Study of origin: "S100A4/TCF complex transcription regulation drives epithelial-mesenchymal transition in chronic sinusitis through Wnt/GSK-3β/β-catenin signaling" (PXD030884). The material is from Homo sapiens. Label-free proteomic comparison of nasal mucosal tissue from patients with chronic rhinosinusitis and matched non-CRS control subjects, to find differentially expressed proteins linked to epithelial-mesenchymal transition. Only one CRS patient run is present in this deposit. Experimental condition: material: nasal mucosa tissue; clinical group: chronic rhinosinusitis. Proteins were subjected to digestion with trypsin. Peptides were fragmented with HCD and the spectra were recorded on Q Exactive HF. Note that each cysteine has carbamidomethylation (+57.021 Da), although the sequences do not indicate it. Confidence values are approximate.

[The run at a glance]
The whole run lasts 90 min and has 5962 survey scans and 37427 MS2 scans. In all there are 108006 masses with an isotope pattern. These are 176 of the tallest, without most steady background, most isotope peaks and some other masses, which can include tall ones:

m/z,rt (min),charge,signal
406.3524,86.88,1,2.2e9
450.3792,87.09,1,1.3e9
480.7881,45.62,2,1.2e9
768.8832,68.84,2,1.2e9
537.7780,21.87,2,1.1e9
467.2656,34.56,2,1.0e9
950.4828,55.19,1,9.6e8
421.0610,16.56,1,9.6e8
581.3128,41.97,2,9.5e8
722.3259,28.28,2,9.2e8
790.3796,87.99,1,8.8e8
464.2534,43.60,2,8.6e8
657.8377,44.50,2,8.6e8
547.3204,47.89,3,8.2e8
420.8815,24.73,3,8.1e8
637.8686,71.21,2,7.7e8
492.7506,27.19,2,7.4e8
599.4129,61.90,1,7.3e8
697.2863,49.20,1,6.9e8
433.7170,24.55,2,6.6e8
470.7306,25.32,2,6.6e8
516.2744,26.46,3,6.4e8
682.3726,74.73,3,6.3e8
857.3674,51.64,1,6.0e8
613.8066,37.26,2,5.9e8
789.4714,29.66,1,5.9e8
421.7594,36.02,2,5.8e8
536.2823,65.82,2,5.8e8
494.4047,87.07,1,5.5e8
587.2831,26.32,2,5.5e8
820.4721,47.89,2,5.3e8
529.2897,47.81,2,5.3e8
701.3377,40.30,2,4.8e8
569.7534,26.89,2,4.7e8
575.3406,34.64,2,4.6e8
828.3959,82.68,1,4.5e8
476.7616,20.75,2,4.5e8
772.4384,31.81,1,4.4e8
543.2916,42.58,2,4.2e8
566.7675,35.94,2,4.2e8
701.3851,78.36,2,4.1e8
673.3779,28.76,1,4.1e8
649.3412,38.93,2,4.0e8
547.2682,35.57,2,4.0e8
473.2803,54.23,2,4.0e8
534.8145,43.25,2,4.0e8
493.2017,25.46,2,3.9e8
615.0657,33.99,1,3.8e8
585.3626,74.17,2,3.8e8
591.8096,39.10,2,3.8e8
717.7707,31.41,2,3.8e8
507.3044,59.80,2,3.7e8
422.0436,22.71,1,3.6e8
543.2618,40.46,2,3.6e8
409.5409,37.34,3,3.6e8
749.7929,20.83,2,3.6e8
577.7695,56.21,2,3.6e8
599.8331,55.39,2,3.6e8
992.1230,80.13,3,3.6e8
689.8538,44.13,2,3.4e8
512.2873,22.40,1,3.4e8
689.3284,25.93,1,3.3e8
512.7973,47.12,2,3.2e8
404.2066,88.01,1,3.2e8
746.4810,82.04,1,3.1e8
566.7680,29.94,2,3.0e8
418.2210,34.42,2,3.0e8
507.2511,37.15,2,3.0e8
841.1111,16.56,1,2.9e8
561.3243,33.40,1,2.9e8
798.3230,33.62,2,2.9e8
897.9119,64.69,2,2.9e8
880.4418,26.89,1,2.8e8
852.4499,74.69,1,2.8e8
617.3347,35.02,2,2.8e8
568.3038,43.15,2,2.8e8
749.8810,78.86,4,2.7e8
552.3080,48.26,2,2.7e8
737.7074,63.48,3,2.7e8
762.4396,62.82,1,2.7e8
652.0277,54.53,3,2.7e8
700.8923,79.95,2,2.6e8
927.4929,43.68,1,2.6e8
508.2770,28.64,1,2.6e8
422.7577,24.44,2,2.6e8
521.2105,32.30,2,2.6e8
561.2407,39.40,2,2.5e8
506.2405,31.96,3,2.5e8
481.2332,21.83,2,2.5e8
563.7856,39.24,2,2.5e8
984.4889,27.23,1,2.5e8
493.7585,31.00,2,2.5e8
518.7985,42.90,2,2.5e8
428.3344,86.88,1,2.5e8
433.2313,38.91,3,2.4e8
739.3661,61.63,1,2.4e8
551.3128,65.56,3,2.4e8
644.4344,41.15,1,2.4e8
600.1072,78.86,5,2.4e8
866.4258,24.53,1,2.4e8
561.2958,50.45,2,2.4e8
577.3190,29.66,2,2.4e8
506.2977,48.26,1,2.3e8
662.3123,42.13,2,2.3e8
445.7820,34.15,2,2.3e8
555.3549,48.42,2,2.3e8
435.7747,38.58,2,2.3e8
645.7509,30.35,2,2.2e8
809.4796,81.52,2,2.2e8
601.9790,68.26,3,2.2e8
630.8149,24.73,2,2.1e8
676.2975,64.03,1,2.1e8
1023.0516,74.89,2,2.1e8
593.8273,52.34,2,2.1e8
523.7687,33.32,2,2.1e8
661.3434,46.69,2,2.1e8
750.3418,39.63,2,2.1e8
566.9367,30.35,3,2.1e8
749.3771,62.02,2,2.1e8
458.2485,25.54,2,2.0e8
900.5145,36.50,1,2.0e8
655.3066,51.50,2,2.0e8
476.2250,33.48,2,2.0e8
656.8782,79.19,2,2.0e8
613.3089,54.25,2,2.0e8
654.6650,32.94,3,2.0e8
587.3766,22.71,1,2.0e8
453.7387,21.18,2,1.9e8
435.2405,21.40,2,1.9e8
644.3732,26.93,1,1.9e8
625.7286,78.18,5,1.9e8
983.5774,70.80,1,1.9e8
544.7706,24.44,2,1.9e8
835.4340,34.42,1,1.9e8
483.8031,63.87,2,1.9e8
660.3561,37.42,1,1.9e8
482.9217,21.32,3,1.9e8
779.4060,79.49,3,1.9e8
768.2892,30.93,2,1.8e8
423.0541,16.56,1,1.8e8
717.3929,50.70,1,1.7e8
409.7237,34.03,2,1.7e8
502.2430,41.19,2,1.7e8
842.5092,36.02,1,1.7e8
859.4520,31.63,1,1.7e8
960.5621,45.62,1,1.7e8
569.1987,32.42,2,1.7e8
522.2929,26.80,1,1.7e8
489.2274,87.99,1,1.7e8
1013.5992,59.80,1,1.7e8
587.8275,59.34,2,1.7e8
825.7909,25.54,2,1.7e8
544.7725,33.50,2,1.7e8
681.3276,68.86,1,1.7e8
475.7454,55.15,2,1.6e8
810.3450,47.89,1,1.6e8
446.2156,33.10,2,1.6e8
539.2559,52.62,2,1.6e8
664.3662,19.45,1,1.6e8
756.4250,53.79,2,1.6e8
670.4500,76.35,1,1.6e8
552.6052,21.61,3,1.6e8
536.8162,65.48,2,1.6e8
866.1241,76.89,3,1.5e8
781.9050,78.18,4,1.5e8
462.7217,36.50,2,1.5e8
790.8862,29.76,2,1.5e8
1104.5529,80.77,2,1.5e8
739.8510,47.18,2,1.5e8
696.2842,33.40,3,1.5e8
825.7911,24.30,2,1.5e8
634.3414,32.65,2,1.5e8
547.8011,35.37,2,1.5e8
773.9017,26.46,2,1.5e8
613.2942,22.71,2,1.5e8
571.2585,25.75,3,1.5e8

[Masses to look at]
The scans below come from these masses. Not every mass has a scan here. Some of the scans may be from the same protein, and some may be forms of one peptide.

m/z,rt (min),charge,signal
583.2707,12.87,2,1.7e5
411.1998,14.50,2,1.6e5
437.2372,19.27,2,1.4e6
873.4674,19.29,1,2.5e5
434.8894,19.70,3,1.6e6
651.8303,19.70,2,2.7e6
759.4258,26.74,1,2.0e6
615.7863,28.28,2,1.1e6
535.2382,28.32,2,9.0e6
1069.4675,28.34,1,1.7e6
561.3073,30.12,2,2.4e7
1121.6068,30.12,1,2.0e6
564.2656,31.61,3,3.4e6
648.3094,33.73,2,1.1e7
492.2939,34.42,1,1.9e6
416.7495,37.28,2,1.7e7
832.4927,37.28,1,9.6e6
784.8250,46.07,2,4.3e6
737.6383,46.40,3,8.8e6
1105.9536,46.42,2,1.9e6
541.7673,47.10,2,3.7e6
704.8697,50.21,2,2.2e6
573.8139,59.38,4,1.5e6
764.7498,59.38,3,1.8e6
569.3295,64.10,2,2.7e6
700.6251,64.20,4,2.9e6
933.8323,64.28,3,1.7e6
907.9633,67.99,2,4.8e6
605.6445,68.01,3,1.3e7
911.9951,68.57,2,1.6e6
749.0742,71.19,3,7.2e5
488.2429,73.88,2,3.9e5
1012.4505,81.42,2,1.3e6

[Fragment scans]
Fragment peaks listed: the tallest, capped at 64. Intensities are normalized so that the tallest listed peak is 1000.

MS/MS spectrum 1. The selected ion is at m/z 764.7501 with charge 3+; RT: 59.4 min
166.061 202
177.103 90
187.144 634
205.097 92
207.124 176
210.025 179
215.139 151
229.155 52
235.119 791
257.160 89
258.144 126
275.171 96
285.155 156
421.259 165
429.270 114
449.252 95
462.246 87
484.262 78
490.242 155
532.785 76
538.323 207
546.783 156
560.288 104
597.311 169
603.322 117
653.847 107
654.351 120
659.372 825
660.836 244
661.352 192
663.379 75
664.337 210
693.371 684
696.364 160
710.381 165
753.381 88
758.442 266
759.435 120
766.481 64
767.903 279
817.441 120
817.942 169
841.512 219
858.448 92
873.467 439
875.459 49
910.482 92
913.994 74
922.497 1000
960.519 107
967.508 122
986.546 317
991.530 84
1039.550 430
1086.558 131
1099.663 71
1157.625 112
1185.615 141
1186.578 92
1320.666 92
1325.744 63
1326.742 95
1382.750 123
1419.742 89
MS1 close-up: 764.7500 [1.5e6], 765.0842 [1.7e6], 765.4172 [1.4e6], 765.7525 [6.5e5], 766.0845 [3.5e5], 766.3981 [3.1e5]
Plausible peptides:
1. TLPHPNLHGPEILDVPSTVQK	near certain, 99%
Labelled peaks: 187.144 [a2], 207.124 [internal PH-CO], 215.139 [b2], 235.119 [internal PH], 257.160 [y2-H2O], 258.144 [y2-NH3], 275.171 [y2], 421.259 [a4], 449.252 [b4], 462.246 [internal HPNL], 484.262 [b9++], 532.785 [b10++], 597.311 [b11++], 653.847 [b12++], 654.351 [b12++ isotope], 659.372 [y6], 663.379 [y12++], 693.371 [y19+++], 710.381 [b13++], 758.442 [y7], 767.903 [b14++], 817.441 [b15++], 817.942 [b15++ isotope], 873.467 [y8], 910.482 [b8], 913.994 [y17-NH3++], 922.497 [y17++], 967.508 [b9], 986.546 [y9], 1039.550 [y19++], 1325.744 [y12], 1326.742 [y12 isotope], 1382.750 [y13]

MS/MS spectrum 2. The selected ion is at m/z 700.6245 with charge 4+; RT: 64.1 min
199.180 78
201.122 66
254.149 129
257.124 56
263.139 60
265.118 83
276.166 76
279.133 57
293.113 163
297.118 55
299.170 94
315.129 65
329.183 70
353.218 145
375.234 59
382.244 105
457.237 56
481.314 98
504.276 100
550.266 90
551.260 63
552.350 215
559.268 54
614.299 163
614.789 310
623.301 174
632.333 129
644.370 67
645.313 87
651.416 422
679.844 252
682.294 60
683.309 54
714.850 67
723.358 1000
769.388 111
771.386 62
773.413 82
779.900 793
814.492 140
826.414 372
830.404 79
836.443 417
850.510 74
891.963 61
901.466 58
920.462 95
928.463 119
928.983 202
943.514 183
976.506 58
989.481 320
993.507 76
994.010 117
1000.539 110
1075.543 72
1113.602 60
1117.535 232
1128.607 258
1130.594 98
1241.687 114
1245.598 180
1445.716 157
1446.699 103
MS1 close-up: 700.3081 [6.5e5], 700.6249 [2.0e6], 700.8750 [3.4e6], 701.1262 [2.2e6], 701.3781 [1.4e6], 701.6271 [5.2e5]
Plausible peptides:
1. GLKPGVVYEGQLISIQQYGHQEVTR	near certain, 99%
Labelled peaks: 201.122 [internal IS], 254.149 [internal PGV], 257.124 [internal QQ], 263.139 [internal VY], 265.118 [internal YE-CO], 276.166 [y2], 293.113 [internal YE], 297.118 [internal EGQ-H2O], 299.170 [internal GQL], 315.129 [internal EGQ], 329.183 [internal SIQ], 353.218 [internal PGVV], 375.234 [y3], 382.244 [internal KPGV], 457.237 [internal SIQQ], 504.276 [y4], 550.266 [y9-H2O++], 552.350 [b6], 559.268 [y9++], 614.299 [y10-H2O++], 614.789 [y10-NH3++], 623.301 [y10++], 632.333 [y5], 651.416 [b7], 679.844 [y11++], 714.850 [y12-NH3++], 723.358 [y12++], 769.388 [y6], 771.386 [y13-NH3++], 779.900 [y13++], 826.414 [y7], 836.443 [y14++], 891.963 [y15-NH3++], 920.462 [y16-NH3++], 928.983 [y16++], 943.514 [b9], 989.481 [y8], 993.507 [y17++], 994.010 [y17++ isotope], 1000.539 [b10], 1117.535 [y9], 1128.607 [b11], 1241.687 [b12], 1245.598 [y10], 1445.716 [y12]

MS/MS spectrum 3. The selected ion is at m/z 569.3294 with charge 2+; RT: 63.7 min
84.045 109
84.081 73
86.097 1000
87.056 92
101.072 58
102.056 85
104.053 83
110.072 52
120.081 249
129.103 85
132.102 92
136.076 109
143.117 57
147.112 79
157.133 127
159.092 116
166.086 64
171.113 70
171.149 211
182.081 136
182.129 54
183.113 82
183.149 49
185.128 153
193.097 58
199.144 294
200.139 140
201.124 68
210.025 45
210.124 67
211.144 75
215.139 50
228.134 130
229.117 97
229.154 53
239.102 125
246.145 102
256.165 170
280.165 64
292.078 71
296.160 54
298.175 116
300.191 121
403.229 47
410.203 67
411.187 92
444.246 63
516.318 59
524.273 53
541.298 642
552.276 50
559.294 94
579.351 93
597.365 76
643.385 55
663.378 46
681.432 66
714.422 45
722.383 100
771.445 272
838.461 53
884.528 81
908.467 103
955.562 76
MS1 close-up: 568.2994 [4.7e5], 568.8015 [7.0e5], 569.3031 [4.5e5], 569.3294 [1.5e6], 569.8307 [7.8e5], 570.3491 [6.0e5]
Plausible peptides:
1. VVTPLSPPTNL	near certain, 99%
Labelled peaks: 86.097 [imm L/I], 87.056 [imm N], 132.102 [y1], 171.149 [a2], 199.144 [b2], 228.134 [y2-H2O], 229.117 [y2-NH3], 246.145 [y2], 280.165 [internal VTP-H2O], 296.160 [internal PPT], 298.175 [internal VTP], 300.191 [b3], 410.203 [internal PPTN], 444.246 [y4], 524.273 [y5-NH3], 541.298 [y5], 579.351 [b6-H2O], 597.365 [b6], 838.461 [y8]

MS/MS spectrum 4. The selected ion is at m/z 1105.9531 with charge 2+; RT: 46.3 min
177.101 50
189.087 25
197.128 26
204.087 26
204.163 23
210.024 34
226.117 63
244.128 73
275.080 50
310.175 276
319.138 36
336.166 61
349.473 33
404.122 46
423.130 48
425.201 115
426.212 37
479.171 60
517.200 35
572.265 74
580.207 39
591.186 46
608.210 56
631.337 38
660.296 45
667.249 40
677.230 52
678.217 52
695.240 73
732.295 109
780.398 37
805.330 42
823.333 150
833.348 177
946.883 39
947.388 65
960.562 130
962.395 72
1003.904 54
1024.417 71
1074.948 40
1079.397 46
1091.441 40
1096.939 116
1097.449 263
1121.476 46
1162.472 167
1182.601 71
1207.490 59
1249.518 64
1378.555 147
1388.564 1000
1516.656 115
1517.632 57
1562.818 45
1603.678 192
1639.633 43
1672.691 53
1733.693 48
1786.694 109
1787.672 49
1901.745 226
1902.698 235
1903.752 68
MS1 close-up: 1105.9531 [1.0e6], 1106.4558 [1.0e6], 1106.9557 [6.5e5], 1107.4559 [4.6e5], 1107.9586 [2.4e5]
Plausible peptides:
1. GFNCESKPEAEETCFDKY	near certain, 99%
Labelled peaks: 177.101 [a2], 244.128 [internal DK], 275.080 [internal NC], 310.175 [y2], 319.138 [b3], 404.122 [internal NCE], 423.130 [internal CFD], 425.201 [y3], 479.171 [b4], 572.265 [y4], 591.186 [b5-NH3], 608.210 [b5], 667.249 [a6], 677.230 [b6-H2O], 678.217 [b6-NH3], 695.240 [b6], 732.295 [y5], 805.330 [b7-H2O], 823.333 [b7], 833.348 [y6], 946.883 [y15++], 947.388 [y15++ isotope], 962.395 [y7], 1003.904 [y16++], 1091.441 [y8], 1096.939 [parent-H2O++], 1097.449 [parent-NH3++], 1162.472 [y9], 1249.518 [b11], 1378.555 [b12], 1388.564 [y11], 1516.656 [y12], 1603.678 [y13], 1639.633 [b14], 1786.694 [b15], 1901.745 [b16]

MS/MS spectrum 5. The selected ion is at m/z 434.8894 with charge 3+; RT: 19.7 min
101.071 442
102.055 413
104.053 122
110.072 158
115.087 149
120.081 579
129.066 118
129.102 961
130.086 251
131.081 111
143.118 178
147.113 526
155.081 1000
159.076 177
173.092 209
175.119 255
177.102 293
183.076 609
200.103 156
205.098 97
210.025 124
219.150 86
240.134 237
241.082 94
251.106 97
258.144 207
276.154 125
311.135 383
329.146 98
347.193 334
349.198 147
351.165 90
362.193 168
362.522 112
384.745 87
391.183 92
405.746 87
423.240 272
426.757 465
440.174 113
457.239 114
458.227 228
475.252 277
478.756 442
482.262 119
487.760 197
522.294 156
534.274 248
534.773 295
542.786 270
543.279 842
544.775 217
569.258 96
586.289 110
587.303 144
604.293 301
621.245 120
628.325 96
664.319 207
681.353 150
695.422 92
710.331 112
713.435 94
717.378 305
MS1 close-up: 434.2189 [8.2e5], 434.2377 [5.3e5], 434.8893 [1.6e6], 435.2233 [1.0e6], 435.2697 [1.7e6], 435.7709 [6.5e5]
Plausible peptides:
1. EAQEKLEQAEK	near certain, 99%
Labelled peaks: 101.071 [imm Q], 102.055 [a1], 129.102 [y1-H2O], 130.086 [y1-NH3], 147.113 [y1], 173.092 [a2], 183.076 [b2-H2O], 200.103 [internal AQ], 258.144 [y2-H2O], 276.154 [y2], 311.135 [b3-H2O], 329.146 [b3], 347.193 [y3], 423.240 [y7++], 440.174 [b4-H2O], 457.239 [y4-H2O], 458.227 [y4-NH3], 475.252 [y4], 478.756 [y8-H2O++], 487.760 [y8++], 542.786 [y9-H2O++], 543.279 [y9-NH3++], 569.258 [b5-NH3], 586.289 [b5], 587.303 [y10++], 604.293 [y5], 681.353 [b6-H2O], 717.378 [y6]

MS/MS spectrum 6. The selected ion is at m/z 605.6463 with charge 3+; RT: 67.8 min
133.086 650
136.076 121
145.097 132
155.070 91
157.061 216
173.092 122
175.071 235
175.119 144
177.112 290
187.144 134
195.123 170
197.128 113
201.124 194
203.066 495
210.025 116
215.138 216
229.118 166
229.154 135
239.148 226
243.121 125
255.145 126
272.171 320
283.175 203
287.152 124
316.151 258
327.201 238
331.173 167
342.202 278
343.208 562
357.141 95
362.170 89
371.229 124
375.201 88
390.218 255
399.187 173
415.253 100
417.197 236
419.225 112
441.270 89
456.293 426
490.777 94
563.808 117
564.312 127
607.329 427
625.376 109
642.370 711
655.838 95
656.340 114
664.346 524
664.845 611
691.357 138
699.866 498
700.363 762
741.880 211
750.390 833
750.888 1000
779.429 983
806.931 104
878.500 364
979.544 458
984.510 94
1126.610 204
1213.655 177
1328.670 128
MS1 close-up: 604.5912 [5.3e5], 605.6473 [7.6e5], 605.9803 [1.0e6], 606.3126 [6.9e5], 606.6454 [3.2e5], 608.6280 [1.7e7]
Plausible peptides:
1. SDITANSFTVHWIAPR	near certain, 99%
Labelled peaks: 145.097 [internal TA-CO], 173.092 [internal TA], 175.071 [a2], 175.119 [y1], 187.144 [internal IT-CO], 197.128 [internal IT-H2O], 201.124 [internal TV], 203.066 [b2], 215.138 [internal IT], 229.118 [internal DI], 255.145 [y2-NH3], 272.171 [y2], 316.151 [b3], 343.208 [y3], 390.218 [y6++], 399.187 [b4-H2O], 417.197 [b4], 456.293 [y4], 563.808 [y9++], 564.312 [y9++ isotope], 607.329 [y10++], 642.370 [y5], 655.838 [y11-NH3++], 656.340 [y11-NH3++ isotope], 664.346 [y11++], 664.845 [y11++ isotope], 691.357 [y12-NH3++], 699.866 [y12++], 700.363 [y12++ isotope], 741.880 [y13-NH3++], 750.390 [y13++], 750.888 [y13++ isotope], 779.429 [y6], 806.931 [y14++], 878.500 [y7], 979.544 [y8], 1126.610 [y9], 1213.655 [y10]

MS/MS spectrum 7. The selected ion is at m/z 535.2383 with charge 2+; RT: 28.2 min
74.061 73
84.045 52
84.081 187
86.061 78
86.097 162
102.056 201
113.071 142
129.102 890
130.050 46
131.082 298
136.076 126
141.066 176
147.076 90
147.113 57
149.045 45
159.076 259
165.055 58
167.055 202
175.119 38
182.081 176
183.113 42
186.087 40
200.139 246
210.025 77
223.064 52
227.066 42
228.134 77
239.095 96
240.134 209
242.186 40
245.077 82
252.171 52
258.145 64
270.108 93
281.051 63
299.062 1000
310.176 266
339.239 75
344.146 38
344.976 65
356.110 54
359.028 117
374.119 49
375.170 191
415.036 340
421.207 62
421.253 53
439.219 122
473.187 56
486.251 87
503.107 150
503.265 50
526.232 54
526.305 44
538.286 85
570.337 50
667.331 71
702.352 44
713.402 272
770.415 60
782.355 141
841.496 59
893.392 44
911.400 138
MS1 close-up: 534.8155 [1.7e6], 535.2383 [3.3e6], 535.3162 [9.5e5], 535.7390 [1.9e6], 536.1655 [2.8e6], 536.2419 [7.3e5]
Plausible peptides:
1. GTEDEVEKY	near certain, 99%
Labelled peaks: 74.061 [imm T], 84.045 [imm E-H2O], 84.081 [imm K-NH3], 102.056 [imm E], 131.082 [a2], 136.076 [imm Y], 141.066 [b2-H2O], 159.076 [b2], 182.081 [y1], 270.108 [b3-H2O], 310.176 [y2], 344.146 [internal DEV], 356.110 [internal EDE-H2O], 374.119 [internal EDE], 421.207 [y3-H2O], 439.219 [y3], 473.187 [internal EDEV], 526.232 [parent-H2O++], 538.286 [y4], 667.331 [y5], 782.355 [y6], 893.392 [y7-H2O], 911.400 [y7]

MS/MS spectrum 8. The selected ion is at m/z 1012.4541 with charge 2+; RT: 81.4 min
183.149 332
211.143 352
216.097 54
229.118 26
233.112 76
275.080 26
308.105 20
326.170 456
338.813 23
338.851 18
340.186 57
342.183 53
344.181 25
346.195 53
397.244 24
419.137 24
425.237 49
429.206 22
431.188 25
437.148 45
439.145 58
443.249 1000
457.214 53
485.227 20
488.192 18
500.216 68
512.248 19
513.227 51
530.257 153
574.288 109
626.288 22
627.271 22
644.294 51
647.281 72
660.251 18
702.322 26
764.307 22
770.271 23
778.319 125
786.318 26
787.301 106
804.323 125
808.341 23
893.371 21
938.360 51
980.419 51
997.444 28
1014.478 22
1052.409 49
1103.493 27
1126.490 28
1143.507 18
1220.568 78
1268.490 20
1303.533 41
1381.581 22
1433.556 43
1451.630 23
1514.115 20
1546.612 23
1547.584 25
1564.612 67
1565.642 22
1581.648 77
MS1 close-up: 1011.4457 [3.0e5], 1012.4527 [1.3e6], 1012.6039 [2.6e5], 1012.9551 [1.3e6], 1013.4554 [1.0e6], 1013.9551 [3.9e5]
Plausible peptides:
1. TNTNVNCPIECFMPLDV	near certain, 99%
Labelled peaks: 183.149 [internal PI-CO], 211.143 [internal PI], 216.097 [b2], 229.118 [internal LD], 233.112 [y2], 275.080 [internal NC], 308.105 [internal CF], 326.170 [internal PLD], 340.186 [internal PIE], 342.183 [internal MPL], 346.195 [y3], 419.137 [internal ECF-H2O], 425.237 [y4-H2O], 429.206 [internal NTNV], 431.188 [b4], 437.148 [internal ECF], 439.145 [internal CFM], 443.249 [y4], 457.214 [internal MPLD], 488.192 [internal NVNC], 500.216 [internal CPIE], 512.248 [b5-H2O], 513.227 [b5-NH3], 530.257 [b5], 574.288 [y5], 626.288 [b6-H2O], 627.271 [b6-NH3], 644.294 [b6], 647.281 [internal PIECF], 778.319 [internal PIECFM], 786.318 [b7-H2O], 787.301 [b7-NH3], 804.323 [b7], 997.444 [b9-NH3], 1014.478 [b9], 1126.490 [b10-NH3], 1143.507 [b10], 1220.568 [y10], 1303.533 [b11], 1433.556 [b12-NH3], 1564.612 [b13-NH3], 1581.648 [b13]

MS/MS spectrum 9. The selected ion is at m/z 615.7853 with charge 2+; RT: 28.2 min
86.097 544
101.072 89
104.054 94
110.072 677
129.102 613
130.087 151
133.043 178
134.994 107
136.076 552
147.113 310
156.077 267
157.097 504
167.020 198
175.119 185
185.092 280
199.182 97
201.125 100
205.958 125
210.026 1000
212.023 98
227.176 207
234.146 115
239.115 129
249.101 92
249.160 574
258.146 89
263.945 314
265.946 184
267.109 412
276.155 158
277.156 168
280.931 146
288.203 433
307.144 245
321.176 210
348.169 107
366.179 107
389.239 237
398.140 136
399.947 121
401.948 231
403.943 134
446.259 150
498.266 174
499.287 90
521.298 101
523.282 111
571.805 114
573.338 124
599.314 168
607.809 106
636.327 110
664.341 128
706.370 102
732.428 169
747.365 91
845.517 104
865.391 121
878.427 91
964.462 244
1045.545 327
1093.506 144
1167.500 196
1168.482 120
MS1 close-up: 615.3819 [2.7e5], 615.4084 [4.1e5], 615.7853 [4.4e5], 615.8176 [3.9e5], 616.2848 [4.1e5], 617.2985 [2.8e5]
Plausible peptides:
1. HEVLNAMECK	near certain, 99%
Labelled peaks: 86.097 [imm L/I], 104.054 [imm M], 110.072 [imm H], 129.102 [y1-H2O], 130.087 [y1-NH3], 133.043 [imm C(cam)], 147.113 [y1], 239.115 [a2], 249.101 [b2-H2O], 267.109 [b2], 307.144 [y2], 348.169 [b3-H2O], 366.179 [b3], 664.341 [b6], 865.391 [y7], 964.462 [y8], 1093.506 [y9]

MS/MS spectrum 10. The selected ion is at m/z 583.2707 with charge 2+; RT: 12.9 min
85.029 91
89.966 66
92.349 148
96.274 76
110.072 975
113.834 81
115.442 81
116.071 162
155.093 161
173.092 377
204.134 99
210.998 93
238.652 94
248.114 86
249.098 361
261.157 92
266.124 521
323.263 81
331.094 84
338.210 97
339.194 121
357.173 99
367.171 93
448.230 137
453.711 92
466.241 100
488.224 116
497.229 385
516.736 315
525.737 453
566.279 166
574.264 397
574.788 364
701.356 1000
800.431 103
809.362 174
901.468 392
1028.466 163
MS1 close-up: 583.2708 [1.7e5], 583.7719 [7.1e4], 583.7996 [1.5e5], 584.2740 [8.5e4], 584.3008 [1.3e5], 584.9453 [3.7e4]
Plausible peptides:
1. HGNRGETGPSGP	likely, 75%
Labelled peaks: 110.072 [imm H], 116.071 [y1], 173.092 [y2], 357.173 [y4], 453.711 [b9++], 488.224 [b10-H2O++], 497.229 [b10++], 516.736 [b11-H2O++], 525.737 [b11++], 574.264 [parent-H2O++], 809.362 [b8], 1028.466 [y11]

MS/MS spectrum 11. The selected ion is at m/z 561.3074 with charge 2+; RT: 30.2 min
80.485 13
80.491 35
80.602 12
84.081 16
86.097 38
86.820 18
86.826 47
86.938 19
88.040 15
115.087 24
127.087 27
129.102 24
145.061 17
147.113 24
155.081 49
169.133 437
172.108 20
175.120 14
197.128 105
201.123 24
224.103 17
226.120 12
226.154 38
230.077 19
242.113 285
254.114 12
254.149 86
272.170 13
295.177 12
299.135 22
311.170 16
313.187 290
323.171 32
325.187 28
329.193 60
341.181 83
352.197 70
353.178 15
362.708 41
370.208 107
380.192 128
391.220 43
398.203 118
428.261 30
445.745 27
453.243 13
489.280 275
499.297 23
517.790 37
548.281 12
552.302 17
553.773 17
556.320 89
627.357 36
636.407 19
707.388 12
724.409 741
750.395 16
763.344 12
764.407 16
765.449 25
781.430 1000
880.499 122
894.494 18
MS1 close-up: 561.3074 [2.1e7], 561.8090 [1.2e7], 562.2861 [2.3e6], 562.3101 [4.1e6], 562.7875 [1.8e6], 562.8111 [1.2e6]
Plausible peptides:
1. SGPVGPAGAVGPR	near certain, 99%
Labelled peaks: 127.087 [internal GP-CO], 145.061 [b2], 155.081 [internal GP], 169.133 [internal PV-CO], 175.120 [y1], 197.128 [internal PV], 224.103 [b3-H2O], 226.120 [internal GPA], 242.113 [b3], 254.149 [internal GPV], 272.170 [y2], 311.170 [internal GPVG], 313.187 [a4], 323.171 [b4-H2O], 325.187 [internal VGPA], 329.193 [y3], 341.181 [b4], 362.708 [y8++], 370.208 [a5], 380.192 [b5-H2O], 391.220 [y9++], 398.203 [b5], 428.261 [y4], 453.243 [internal PAGAVG], 489.280 [y11++], 499.297 [y5], 517.790 [y12++], 548.281 [b7-H2O], 552.302 [parent-H2O++], 556.320 [y6], 627.357 [y7], 707.388 [y8-NH3], 724.409 [y8], 764.407 [y9-NH3], 781.430 [y9], 880.499 [y10]

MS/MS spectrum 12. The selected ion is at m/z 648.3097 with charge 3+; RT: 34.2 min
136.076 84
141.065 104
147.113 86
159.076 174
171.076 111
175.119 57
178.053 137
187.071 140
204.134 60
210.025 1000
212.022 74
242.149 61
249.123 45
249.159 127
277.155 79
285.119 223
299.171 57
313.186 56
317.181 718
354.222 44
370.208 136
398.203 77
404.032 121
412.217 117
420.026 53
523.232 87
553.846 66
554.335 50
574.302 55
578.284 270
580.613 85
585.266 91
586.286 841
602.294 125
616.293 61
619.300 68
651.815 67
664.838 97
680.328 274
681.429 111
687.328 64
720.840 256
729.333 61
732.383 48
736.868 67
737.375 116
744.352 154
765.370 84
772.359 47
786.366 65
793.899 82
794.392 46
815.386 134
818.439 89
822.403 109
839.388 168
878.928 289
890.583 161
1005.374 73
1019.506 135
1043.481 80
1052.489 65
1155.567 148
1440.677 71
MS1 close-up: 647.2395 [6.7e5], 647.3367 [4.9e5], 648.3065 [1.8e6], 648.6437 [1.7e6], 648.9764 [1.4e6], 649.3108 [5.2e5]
Plausible peptides:
1. GEP[Oxidation]GNIGFP[Oxidation]GP[Oxidation]KGPTGDP[Oxidation]GK	likely, 75%
Labelled peaks: 147.113 [y1], 159.076 [a2], 187.071 [b2], 204.134 [y2], 285.119 [internal P[Oxidation]GN], 299.171 [y3-H2O], 317.181 [y3], 398.203 [internal P[Oxidation]GNI], 412.217 [internal P[Oxidation]GP[Oxidation]K], 578.284 [y12++], 586.286 [y18+++], 602.294 [internal P[Oxidation]GNIGF], 651.815 [y13++], 680.328 [y14++], 687.328 [y7], 736.868 [y15++], 737.375 [y15++ isotope], 744.352 [y8], 793.899 [y16++], 822.403 [y17++], 878.928 [y18++], 1155.567 [y12]

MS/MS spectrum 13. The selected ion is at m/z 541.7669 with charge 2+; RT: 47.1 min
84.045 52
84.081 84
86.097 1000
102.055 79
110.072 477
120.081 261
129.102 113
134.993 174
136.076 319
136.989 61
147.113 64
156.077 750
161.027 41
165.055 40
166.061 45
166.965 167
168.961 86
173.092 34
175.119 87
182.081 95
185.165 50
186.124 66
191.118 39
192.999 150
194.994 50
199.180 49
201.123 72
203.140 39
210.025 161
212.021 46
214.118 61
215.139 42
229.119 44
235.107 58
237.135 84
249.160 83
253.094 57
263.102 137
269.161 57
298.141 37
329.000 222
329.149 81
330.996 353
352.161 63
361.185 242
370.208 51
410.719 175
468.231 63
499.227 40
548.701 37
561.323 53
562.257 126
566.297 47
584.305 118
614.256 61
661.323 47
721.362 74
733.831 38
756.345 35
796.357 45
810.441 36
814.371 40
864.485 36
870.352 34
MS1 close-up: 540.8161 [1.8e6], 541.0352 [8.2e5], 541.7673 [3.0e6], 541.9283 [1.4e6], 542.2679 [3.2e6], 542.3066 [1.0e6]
Plausible peptides:
1. FDVHDVTLH	near certain, 99%
Labelled peaks: 86.097 [imm L/I], 110.072 [imm H], 120.081 [imm F], 156.077 [y1], 201.123 [internal VT], 215.139 [internal TL], 235.107 [a2], 237.135 [internal VH], 253.094 [internal HD], 263.102 [b2], 269.161 [y2], 352.161 [internal DVH], 361.185 [y6++], 370.208 [y3], 410.719 [y7++], 468.231 [y8++], 499.227 [b4], 566.297 [y5-H2O], 584.305 [y5], 614.256 [b5], 721.362 [y6], 796.357 [b7-H2O], 814.371 [b7]

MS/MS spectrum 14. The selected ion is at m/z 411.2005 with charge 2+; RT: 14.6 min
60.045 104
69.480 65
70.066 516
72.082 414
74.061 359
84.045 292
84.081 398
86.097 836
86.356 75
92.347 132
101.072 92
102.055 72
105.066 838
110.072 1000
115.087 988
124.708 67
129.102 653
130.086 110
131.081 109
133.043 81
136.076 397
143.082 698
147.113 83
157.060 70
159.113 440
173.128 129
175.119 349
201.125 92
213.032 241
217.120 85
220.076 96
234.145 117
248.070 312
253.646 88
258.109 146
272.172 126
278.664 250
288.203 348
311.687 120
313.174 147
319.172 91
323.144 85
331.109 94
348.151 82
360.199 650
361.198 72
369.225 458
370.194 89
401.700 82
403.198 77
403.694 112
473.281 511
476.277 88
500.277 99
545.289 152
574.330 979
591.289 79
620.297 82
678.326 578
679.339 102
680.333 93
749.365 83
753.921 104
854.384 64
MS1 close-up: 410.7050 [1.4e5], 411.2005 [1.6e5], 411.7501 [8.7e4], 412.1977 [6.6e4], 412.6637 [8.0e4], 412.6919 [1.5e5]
Plausible peptides:
1. SCTIANR	very likely, 90%
Labelled peaks: 60.045 [a1], 74.061 [imm T], 86.097 [imm L/I], 133.043 [imm C(cam)], 175.119 [y1], 220.076 [a2], 248.070 [b2], 278.664 [y5-H2O++], 331.109 [b3-H2O], 360.199 [y3], 473.281 [y4], 574.330 [y5]

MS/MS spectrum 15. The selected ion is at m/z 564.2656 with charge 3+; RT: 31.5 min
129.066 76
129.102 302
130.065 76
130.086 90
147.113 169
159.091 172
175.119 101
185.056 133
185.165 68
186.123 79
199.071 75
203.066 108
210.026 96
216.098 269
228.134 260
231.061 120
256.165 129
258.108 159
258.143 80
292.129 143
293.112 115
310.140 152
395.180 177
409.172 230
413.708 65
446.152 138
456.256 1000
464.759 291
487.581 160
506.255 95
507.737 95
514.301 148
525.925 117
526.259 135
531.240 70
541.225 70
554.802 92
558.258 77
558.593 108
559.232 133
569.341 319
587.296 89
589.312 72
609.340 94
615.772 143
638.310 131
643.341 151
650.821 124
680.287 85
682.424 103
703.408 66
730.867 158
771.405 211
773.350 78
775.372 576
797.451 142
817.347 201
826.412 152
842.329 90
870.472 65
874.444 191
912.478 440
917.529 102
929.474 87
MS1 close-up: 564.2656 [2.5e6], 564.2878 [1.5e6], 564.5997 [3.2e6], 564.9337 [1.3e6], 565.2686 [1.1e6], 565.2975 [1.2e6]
Plausible peptides:
1. DDGKTYHVGEQWQK	near certain, 99%
Labelled peaks: 129.102 [y1-H2O], 130.086 [y1-NH3], 147.113 [y1], 159.091 [imm W], 203.066 [a2], 231.061 [b2], 258.143 [y2-NH3], 487.581 [y12+++], 506.255 [y8++], 525.925 [y13+++], 526.259 [y13+++ isotope], 558.258 [parent-H2O+++], 558.593 [parent-NH3+++], 589.312 [y4], 615.772 [b11++], 638.310 [y10++], 680.287 [b6], 730.867 [y12++], 775.372 [y6], 817.347 [b7], 874.444 [y7]

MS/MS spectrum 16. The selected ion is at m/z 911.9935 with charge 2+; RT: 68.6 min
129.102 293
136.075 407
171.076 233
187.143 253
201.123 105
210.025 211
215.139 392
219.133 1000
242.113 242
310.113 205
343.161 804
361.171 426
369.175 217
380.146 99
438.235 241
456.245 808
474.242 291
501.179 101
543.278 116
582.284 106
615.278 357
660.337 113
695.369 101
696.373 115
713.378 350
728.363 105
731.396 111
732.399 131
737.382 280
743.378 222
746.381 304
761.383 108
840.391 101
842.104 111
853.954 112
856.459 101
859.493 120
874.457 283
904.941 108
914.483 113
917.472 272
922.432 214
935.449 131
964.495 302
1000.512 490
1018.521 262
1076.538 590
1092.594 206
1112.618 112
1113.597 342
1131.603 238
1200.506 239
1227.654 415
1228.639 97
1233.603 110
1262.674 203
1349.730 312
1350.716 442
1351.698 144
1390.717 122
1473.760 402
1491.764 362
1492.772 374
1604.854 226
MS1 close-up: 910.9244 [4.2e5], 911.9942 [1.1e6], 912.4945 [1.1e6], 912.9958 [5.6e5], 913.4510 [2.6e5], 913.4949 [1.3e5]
Plausible peptides:
1. STATISGLKPGVDYTITV	near certain, 99%
Labelled peaks: 136.075 [imm Y], 171.076 [b2-H2O], 187.143 [internal TI-CO], 201.123 [y2-H2O], 215.139 [internal TI], 219.133 [y2], 242.113 [b3-H2O], 343.161 [b4-H2O], 361.171 [b4], 369.175 [internal PGVD], 380.146 [internal DYT], 456.245 [b5-H2O], 543.278 [b6-H2O], 713.378 [b8-H2O], 731.396 [b8], 737.382 [b15-H2O++], 746.381 [b15++], 859.493 [b9], 964.495 [y9], 1092.594 [y10], 1112.618 [b12], 1227.654 [b13], 1262.674 [y12], 1349.730 [y13], 1390.717 [b14], 1473.760 [b15-H2O], 1491.764 [b15], 1492.772 [b15 isotope], 1604.854 [b16]

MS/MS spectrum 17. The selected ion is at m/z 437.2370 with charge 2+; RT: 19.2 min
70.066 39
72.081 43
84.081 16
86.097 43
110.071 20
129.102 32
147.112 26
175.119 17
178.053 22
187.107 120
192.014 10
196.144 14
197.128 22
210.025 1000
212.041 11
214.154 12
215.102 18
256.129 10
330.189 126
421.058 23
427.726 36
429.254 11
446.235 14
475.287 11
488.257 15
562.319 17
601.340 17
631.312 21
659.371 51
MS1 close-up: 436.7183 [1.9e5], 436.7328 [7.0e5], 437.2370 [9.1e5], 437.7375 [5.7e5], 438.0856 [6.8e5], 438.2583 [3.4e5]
Plausible peptides:
1. DVPSTVQK	near certain, 98%
Labelled peaks: 70.066 [imm P], 72.081 [imm V], 84.081 [imm K-NH3], 129.102 [y1-H2O], 147.112 [y1], 187.107 [a2], 215.102 [b2], 330.189 [y6++], 475.287 [y4], 562.319 [y5], 659.371 [y6]

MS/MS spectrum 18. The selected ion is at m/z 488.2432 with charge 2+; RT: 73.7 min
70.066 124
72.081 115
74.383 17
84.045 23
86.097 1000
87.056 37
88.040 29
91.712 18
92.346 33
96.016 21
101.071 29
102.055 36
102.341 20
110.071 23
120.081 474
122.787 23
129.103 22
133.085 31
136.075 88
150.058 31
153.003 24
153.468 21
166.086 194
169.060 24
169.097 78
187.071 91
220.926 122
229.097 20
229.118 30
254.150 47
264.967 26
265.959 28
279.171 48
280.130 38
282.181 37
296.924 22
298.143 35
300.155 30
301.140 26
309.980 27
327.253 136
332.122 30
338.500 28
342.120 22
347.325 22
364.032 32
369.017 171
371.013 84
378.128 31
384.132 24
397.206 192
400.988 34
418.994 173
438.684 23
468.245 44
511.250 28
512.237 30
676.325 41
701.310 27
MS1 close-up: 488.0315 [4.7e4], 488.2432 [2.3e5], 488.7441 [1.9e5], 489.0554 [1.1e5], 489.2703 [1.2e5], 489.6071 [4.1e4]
Plausible peptides:
1. EGIPALDNF	near certain, 98%
Labelled peaks: 70.066 [imm P], 84.045 [imm E-H2O], 86.097 [imm L/I], 87.056 [imm N], 88.040 [imm D], 102.055 [a1], 120.081 [imm F], 166.086 [y1], 169.060 [b2-H2O], 169.097 [internal PA], 187.071 [b2], 229.118 [internal LD], 280.130 [y2], 282.181 [internal IPA], 300.155 [b3], 378.128 [y3-NH3], 397.206 [b4], 468.245 [b5], 511.250 [internal PALDN], 676.325 [y6]

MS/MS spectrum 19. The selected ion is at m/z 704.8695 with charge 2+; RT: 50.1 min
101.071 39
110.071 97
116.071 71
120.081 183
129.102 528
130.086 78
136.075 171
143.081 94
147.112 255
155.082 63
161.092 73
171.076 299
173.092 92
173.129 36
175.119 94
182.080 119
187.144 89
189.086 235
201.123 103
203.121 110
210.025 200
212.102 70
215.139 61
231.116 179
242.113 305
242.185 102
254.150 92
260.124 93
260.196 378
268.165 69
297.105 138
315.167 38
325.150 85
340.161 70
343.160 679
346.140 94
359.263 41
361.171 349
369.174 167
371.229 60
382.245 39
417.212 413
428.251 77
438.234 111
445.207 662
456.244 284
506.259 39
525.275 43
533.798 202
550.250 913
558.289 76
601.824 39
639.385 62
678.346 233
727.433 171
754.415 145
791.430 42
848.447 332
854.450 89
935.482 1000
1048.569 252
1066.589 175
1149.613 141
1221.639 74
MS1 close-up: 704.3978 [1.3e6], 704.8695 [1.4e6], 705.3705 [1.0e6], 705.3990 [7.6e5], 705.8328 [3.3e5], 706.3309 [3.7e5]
Relative to scan 16, the neutral mass is about 414.25 Da lighter. The peaks in common include scan 16's b4. Moved by the same mass: scan 16's y9 to 550.250 (y5 here), y10 to 678.346 (y6 here), y13 to 935.482 (y9 here).
Plausible peptides:
1. STATISGLKPGVDY	near certain, 99%
Labelled peaks: 136.075 [imm Y], 155.082 [internal PG], 161.092 [a2], 171.076 [b2-H2O], 173.092 [internal TA], 173.129 [internal IS-CO], 182.080 [y1], 187.144 [internal TI-CO], 189.086 [b2], 201.123 [internal IS], 215.139 [internal TI], 242.113 [b3-H2O], 242.185 [internal LK], 254.150 [internal PGV], 260.124 [b3], 297.105 [y2], 343.160 [b4-H2O], 361.171 [b4], 369.174 [internal PGVD], 371.229 [internal ISGL], 382.245 [internal KPGV], 456.244 [b5-H2O], 550.250 [y5], 601.824 [y12-H2O++], 678.346 [y6], 791.430 [y7], 848.447 [y8], 935.482 [y9], 1048.569 [y10], 1149.613 [y11]

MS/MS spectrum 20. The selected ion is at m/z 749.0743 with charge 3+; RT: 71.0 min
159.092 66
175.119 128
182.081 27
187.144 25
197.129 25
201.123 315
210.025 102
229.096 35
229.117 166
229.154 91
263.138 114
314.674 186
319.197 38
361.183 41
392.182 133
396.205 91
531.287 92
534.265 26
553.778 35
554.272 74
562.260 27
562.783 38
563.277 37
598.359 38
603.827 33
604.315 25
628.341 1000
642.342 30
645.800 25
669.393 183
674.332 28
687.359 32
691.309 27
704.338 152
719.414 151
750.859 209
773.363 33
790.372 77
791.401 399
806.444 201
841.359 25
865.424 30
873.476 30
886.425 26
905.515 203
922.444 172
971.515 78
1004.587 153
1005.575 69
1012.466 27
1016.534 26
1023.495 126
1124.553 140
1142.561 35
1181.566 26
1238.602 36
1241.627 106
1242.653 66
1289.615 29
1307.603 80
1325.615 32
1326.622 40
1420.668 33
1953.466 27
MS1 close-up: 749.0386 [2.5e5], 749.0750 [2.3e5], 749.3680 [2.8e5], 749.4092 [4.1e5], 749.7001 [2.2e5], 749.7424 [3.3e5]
Plausible peptides:
1. KEINLAPDSSSVVVSGLMVATK	very likely, 90%
Labelled peaks: 201.123 [y4-NH3++], 319.197 [y3], 531.287 [y5-H2O], 562.783 [b11-H2O++], 563.277 [b11-NH3++], 598.359 [b5], 669.393 [b6], 719.414 [y7], 806.444 [y8], 905.515 [y9], 1004.587 [y10], 1124.553 [b11-H2O], 1142.561 [b11], 1241.627 [b12]

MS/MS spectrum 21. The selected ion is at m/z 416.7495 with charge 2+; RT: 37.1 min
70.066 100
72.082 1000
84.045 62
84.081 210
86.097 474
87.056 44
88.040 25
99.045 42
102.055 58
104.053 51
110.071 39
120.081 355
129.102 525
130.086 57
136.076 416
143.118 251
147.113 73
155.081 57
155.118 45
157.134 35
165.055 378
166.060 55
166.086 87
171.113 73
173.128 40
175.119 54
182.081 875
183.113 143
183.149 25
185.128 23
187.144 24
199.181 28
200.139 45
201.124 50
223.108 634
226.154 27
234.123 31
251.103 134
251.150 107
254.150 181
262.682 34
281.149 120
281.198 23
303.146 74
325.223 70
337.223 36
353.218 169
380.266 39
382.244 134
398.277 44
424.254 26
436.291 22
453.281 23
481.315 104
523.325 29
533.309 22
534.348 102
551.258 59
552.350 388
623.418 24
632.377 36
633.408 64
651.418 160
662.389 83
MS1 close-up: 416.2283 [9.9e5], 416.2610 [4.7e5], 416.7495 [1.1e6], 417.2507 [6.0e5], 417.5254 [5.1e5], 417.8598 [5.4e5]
Plausible peptides:
1. GLKPGVVY	very likely, 90%
Labelled peaks: 70.066 [imm P], 72.082 [imm V], 84.081 [imm K-NH3], 86.097 [imm L/I], 136.076 [imm Y], 143.118 [a2], 155.081 [internal PG], 171.113 [b2], 182.081 [y1], 226.154 [internal KP], 254.150 [internal PGV], 281.149 [y2], 281.198 [b3-H2O], 353.218 [internal PGVV], 382.244 [internal KPGV], 453.281 [b5], 552.350 [b6], 633.408 [b7-H2O], 651.418 [b7], 662.389 [y6]

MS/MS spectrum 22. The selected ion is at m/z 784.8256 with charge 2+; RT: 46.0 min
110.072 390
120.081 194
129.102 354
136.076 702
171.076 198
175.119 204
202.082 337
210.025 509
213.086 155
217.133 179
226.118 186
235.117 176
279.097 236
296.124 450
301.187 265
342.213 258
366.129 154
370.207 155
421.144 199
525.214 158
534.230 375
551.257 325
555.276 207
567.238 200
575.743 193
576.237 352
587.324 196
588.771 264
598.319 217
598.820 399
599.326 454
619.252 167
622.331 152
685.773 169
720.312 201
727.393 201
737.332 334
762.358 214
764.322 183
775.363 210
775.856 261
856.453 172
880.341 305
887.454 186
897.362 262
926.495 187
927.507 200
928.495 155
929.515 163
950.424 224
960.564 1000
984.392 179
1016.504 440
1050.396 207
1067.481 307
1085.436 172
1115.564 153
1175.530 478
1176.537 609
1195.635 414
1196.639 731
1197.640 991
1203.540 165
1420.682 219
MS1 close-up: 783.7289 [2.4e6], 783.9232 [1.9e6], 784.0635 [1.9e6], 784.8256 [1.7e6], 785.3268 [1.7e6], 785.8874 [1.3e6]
Plausible peptides:
1. QDGHLWCSTTSNY	near certain, 99%
Labelled peaks: 110.072 [imm H], 136.076 [imm Y], 279.097 [y2-NH3], 296.124 [y2], 366.129 [y3-NH3], 421.144 [b4-NH3], 534.230 [b5-NH3], 551.257 [b5], 567.238 [y5-H2O], 685.773 [b12-NH3++], 720.312 [b6-NH3], 737.332 [b6], 880.341 [b7-NH3], 897.362 [b7], 984.392 [b8], 1085.436 [b9]

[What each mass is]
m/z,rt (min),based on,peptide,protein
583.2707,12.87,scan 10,HGNRGETGPSGP (uncertain),"COL1A2, if the peptide is right"
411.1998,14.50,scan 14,SCTIANR,FN1
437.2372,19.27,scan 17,DVPSTVQK,FN1
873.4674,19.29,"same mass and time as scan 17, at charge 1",DVPSTVQK,FN1
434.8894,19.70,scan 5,EAQEKLEQAEK,TPM2
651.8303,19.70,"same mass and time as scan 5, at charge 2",EAQEKLEQAEK,TPM2
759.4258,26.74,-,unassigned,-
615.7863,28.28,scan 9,HEVLNAMECK,VWF
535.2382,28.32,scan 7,GTEDEVEKY,TPM2
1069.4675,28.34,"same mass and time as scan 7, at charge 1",GTEDEVEKY,TPM2
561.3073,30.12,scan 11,SGPVGPAGAVGPR,COL1A2
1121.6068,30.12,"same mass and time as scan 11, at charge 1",SGPVGPAGAVGPR,COL1A2
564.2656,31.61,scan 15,DDGKTYHVGEQWQK,FN1
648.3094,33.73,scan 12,GEP[Oxidation]GNIGFP[Oxidation]GP[Oxidation]KGPTGDP[Oxidation]GK (uncertain),"COL1A2, if the peptide is right"
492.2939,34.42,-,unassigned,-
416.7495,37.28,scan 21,GLKPGVVY,FN1
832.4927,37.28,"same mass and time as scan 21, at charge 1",GLKPGVVY,FN1
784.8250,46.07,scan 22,QDGHLWCSTTSNY,FN1
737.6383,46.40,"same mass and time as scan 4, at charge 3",GFNCESKPEAEETCFDKY,FN1
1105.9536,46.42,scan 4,GFNCESKPEAEETCFDKY,FN1
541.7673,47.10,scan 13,FDVHDVTLH,EEF2
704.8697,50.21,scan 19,STATISGLKPGVDY,FN1
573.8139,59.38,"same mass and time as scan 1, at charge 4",TLPHPNLHGPEILDVPSTVQK,FN1
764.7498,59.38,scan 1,TLPHPNLHGPEILDVPSTVQK,FN1
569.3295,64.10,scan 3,VVTPLSPPTNL,FN1
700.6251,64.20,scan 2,GLKPGVVYEGQLISIQQYGHQEVTR,FN1
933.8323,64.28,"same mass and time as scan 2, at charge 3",GLKPGVVYEGQLISIQQYGHQEVTR,FN1
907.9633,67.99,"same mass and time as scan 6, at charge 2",SDITANSFTVHWIAPR,FN1
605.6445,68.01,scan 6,SDITANSFTVHWIAPR,FN1
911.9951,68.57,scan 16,STATISGLKPGVDYTITV,FN1
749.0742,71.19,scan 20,KEINLAPDSSSVVVSGLMVATK,FN1
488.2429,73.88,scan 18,EGIPALDNF,EEF2
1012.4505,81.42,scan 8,TNTNVNCPIECFMPLDV,FN1

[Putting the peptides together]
- Scans 1, 2, 3, 4, 6, 8, 14, 15, 16, 17, 19, 20, 21 and 22: 14 peptides of Fibronectin (FN1, P02751). These scans cover residues 84-101, 134-140, 380-392, 670-694, 1170-1180, 1458-1473, 1592-1609, 1857-1878, 2090-2110, 2388-2401 and 2452-2468 of its 2477 residues.
- Scans 5 and 7: 2 peptides of Tropomyosin beta chain (TPM2, P07951). These scans cover residues 52-60 and 66-76 of its 284 residues.
- Scans 13 and 18: 2 peptides of Elongation factor 2 (EEF2, P13639). These scans cover residues 702-710 and 846-854 of its 858 residues.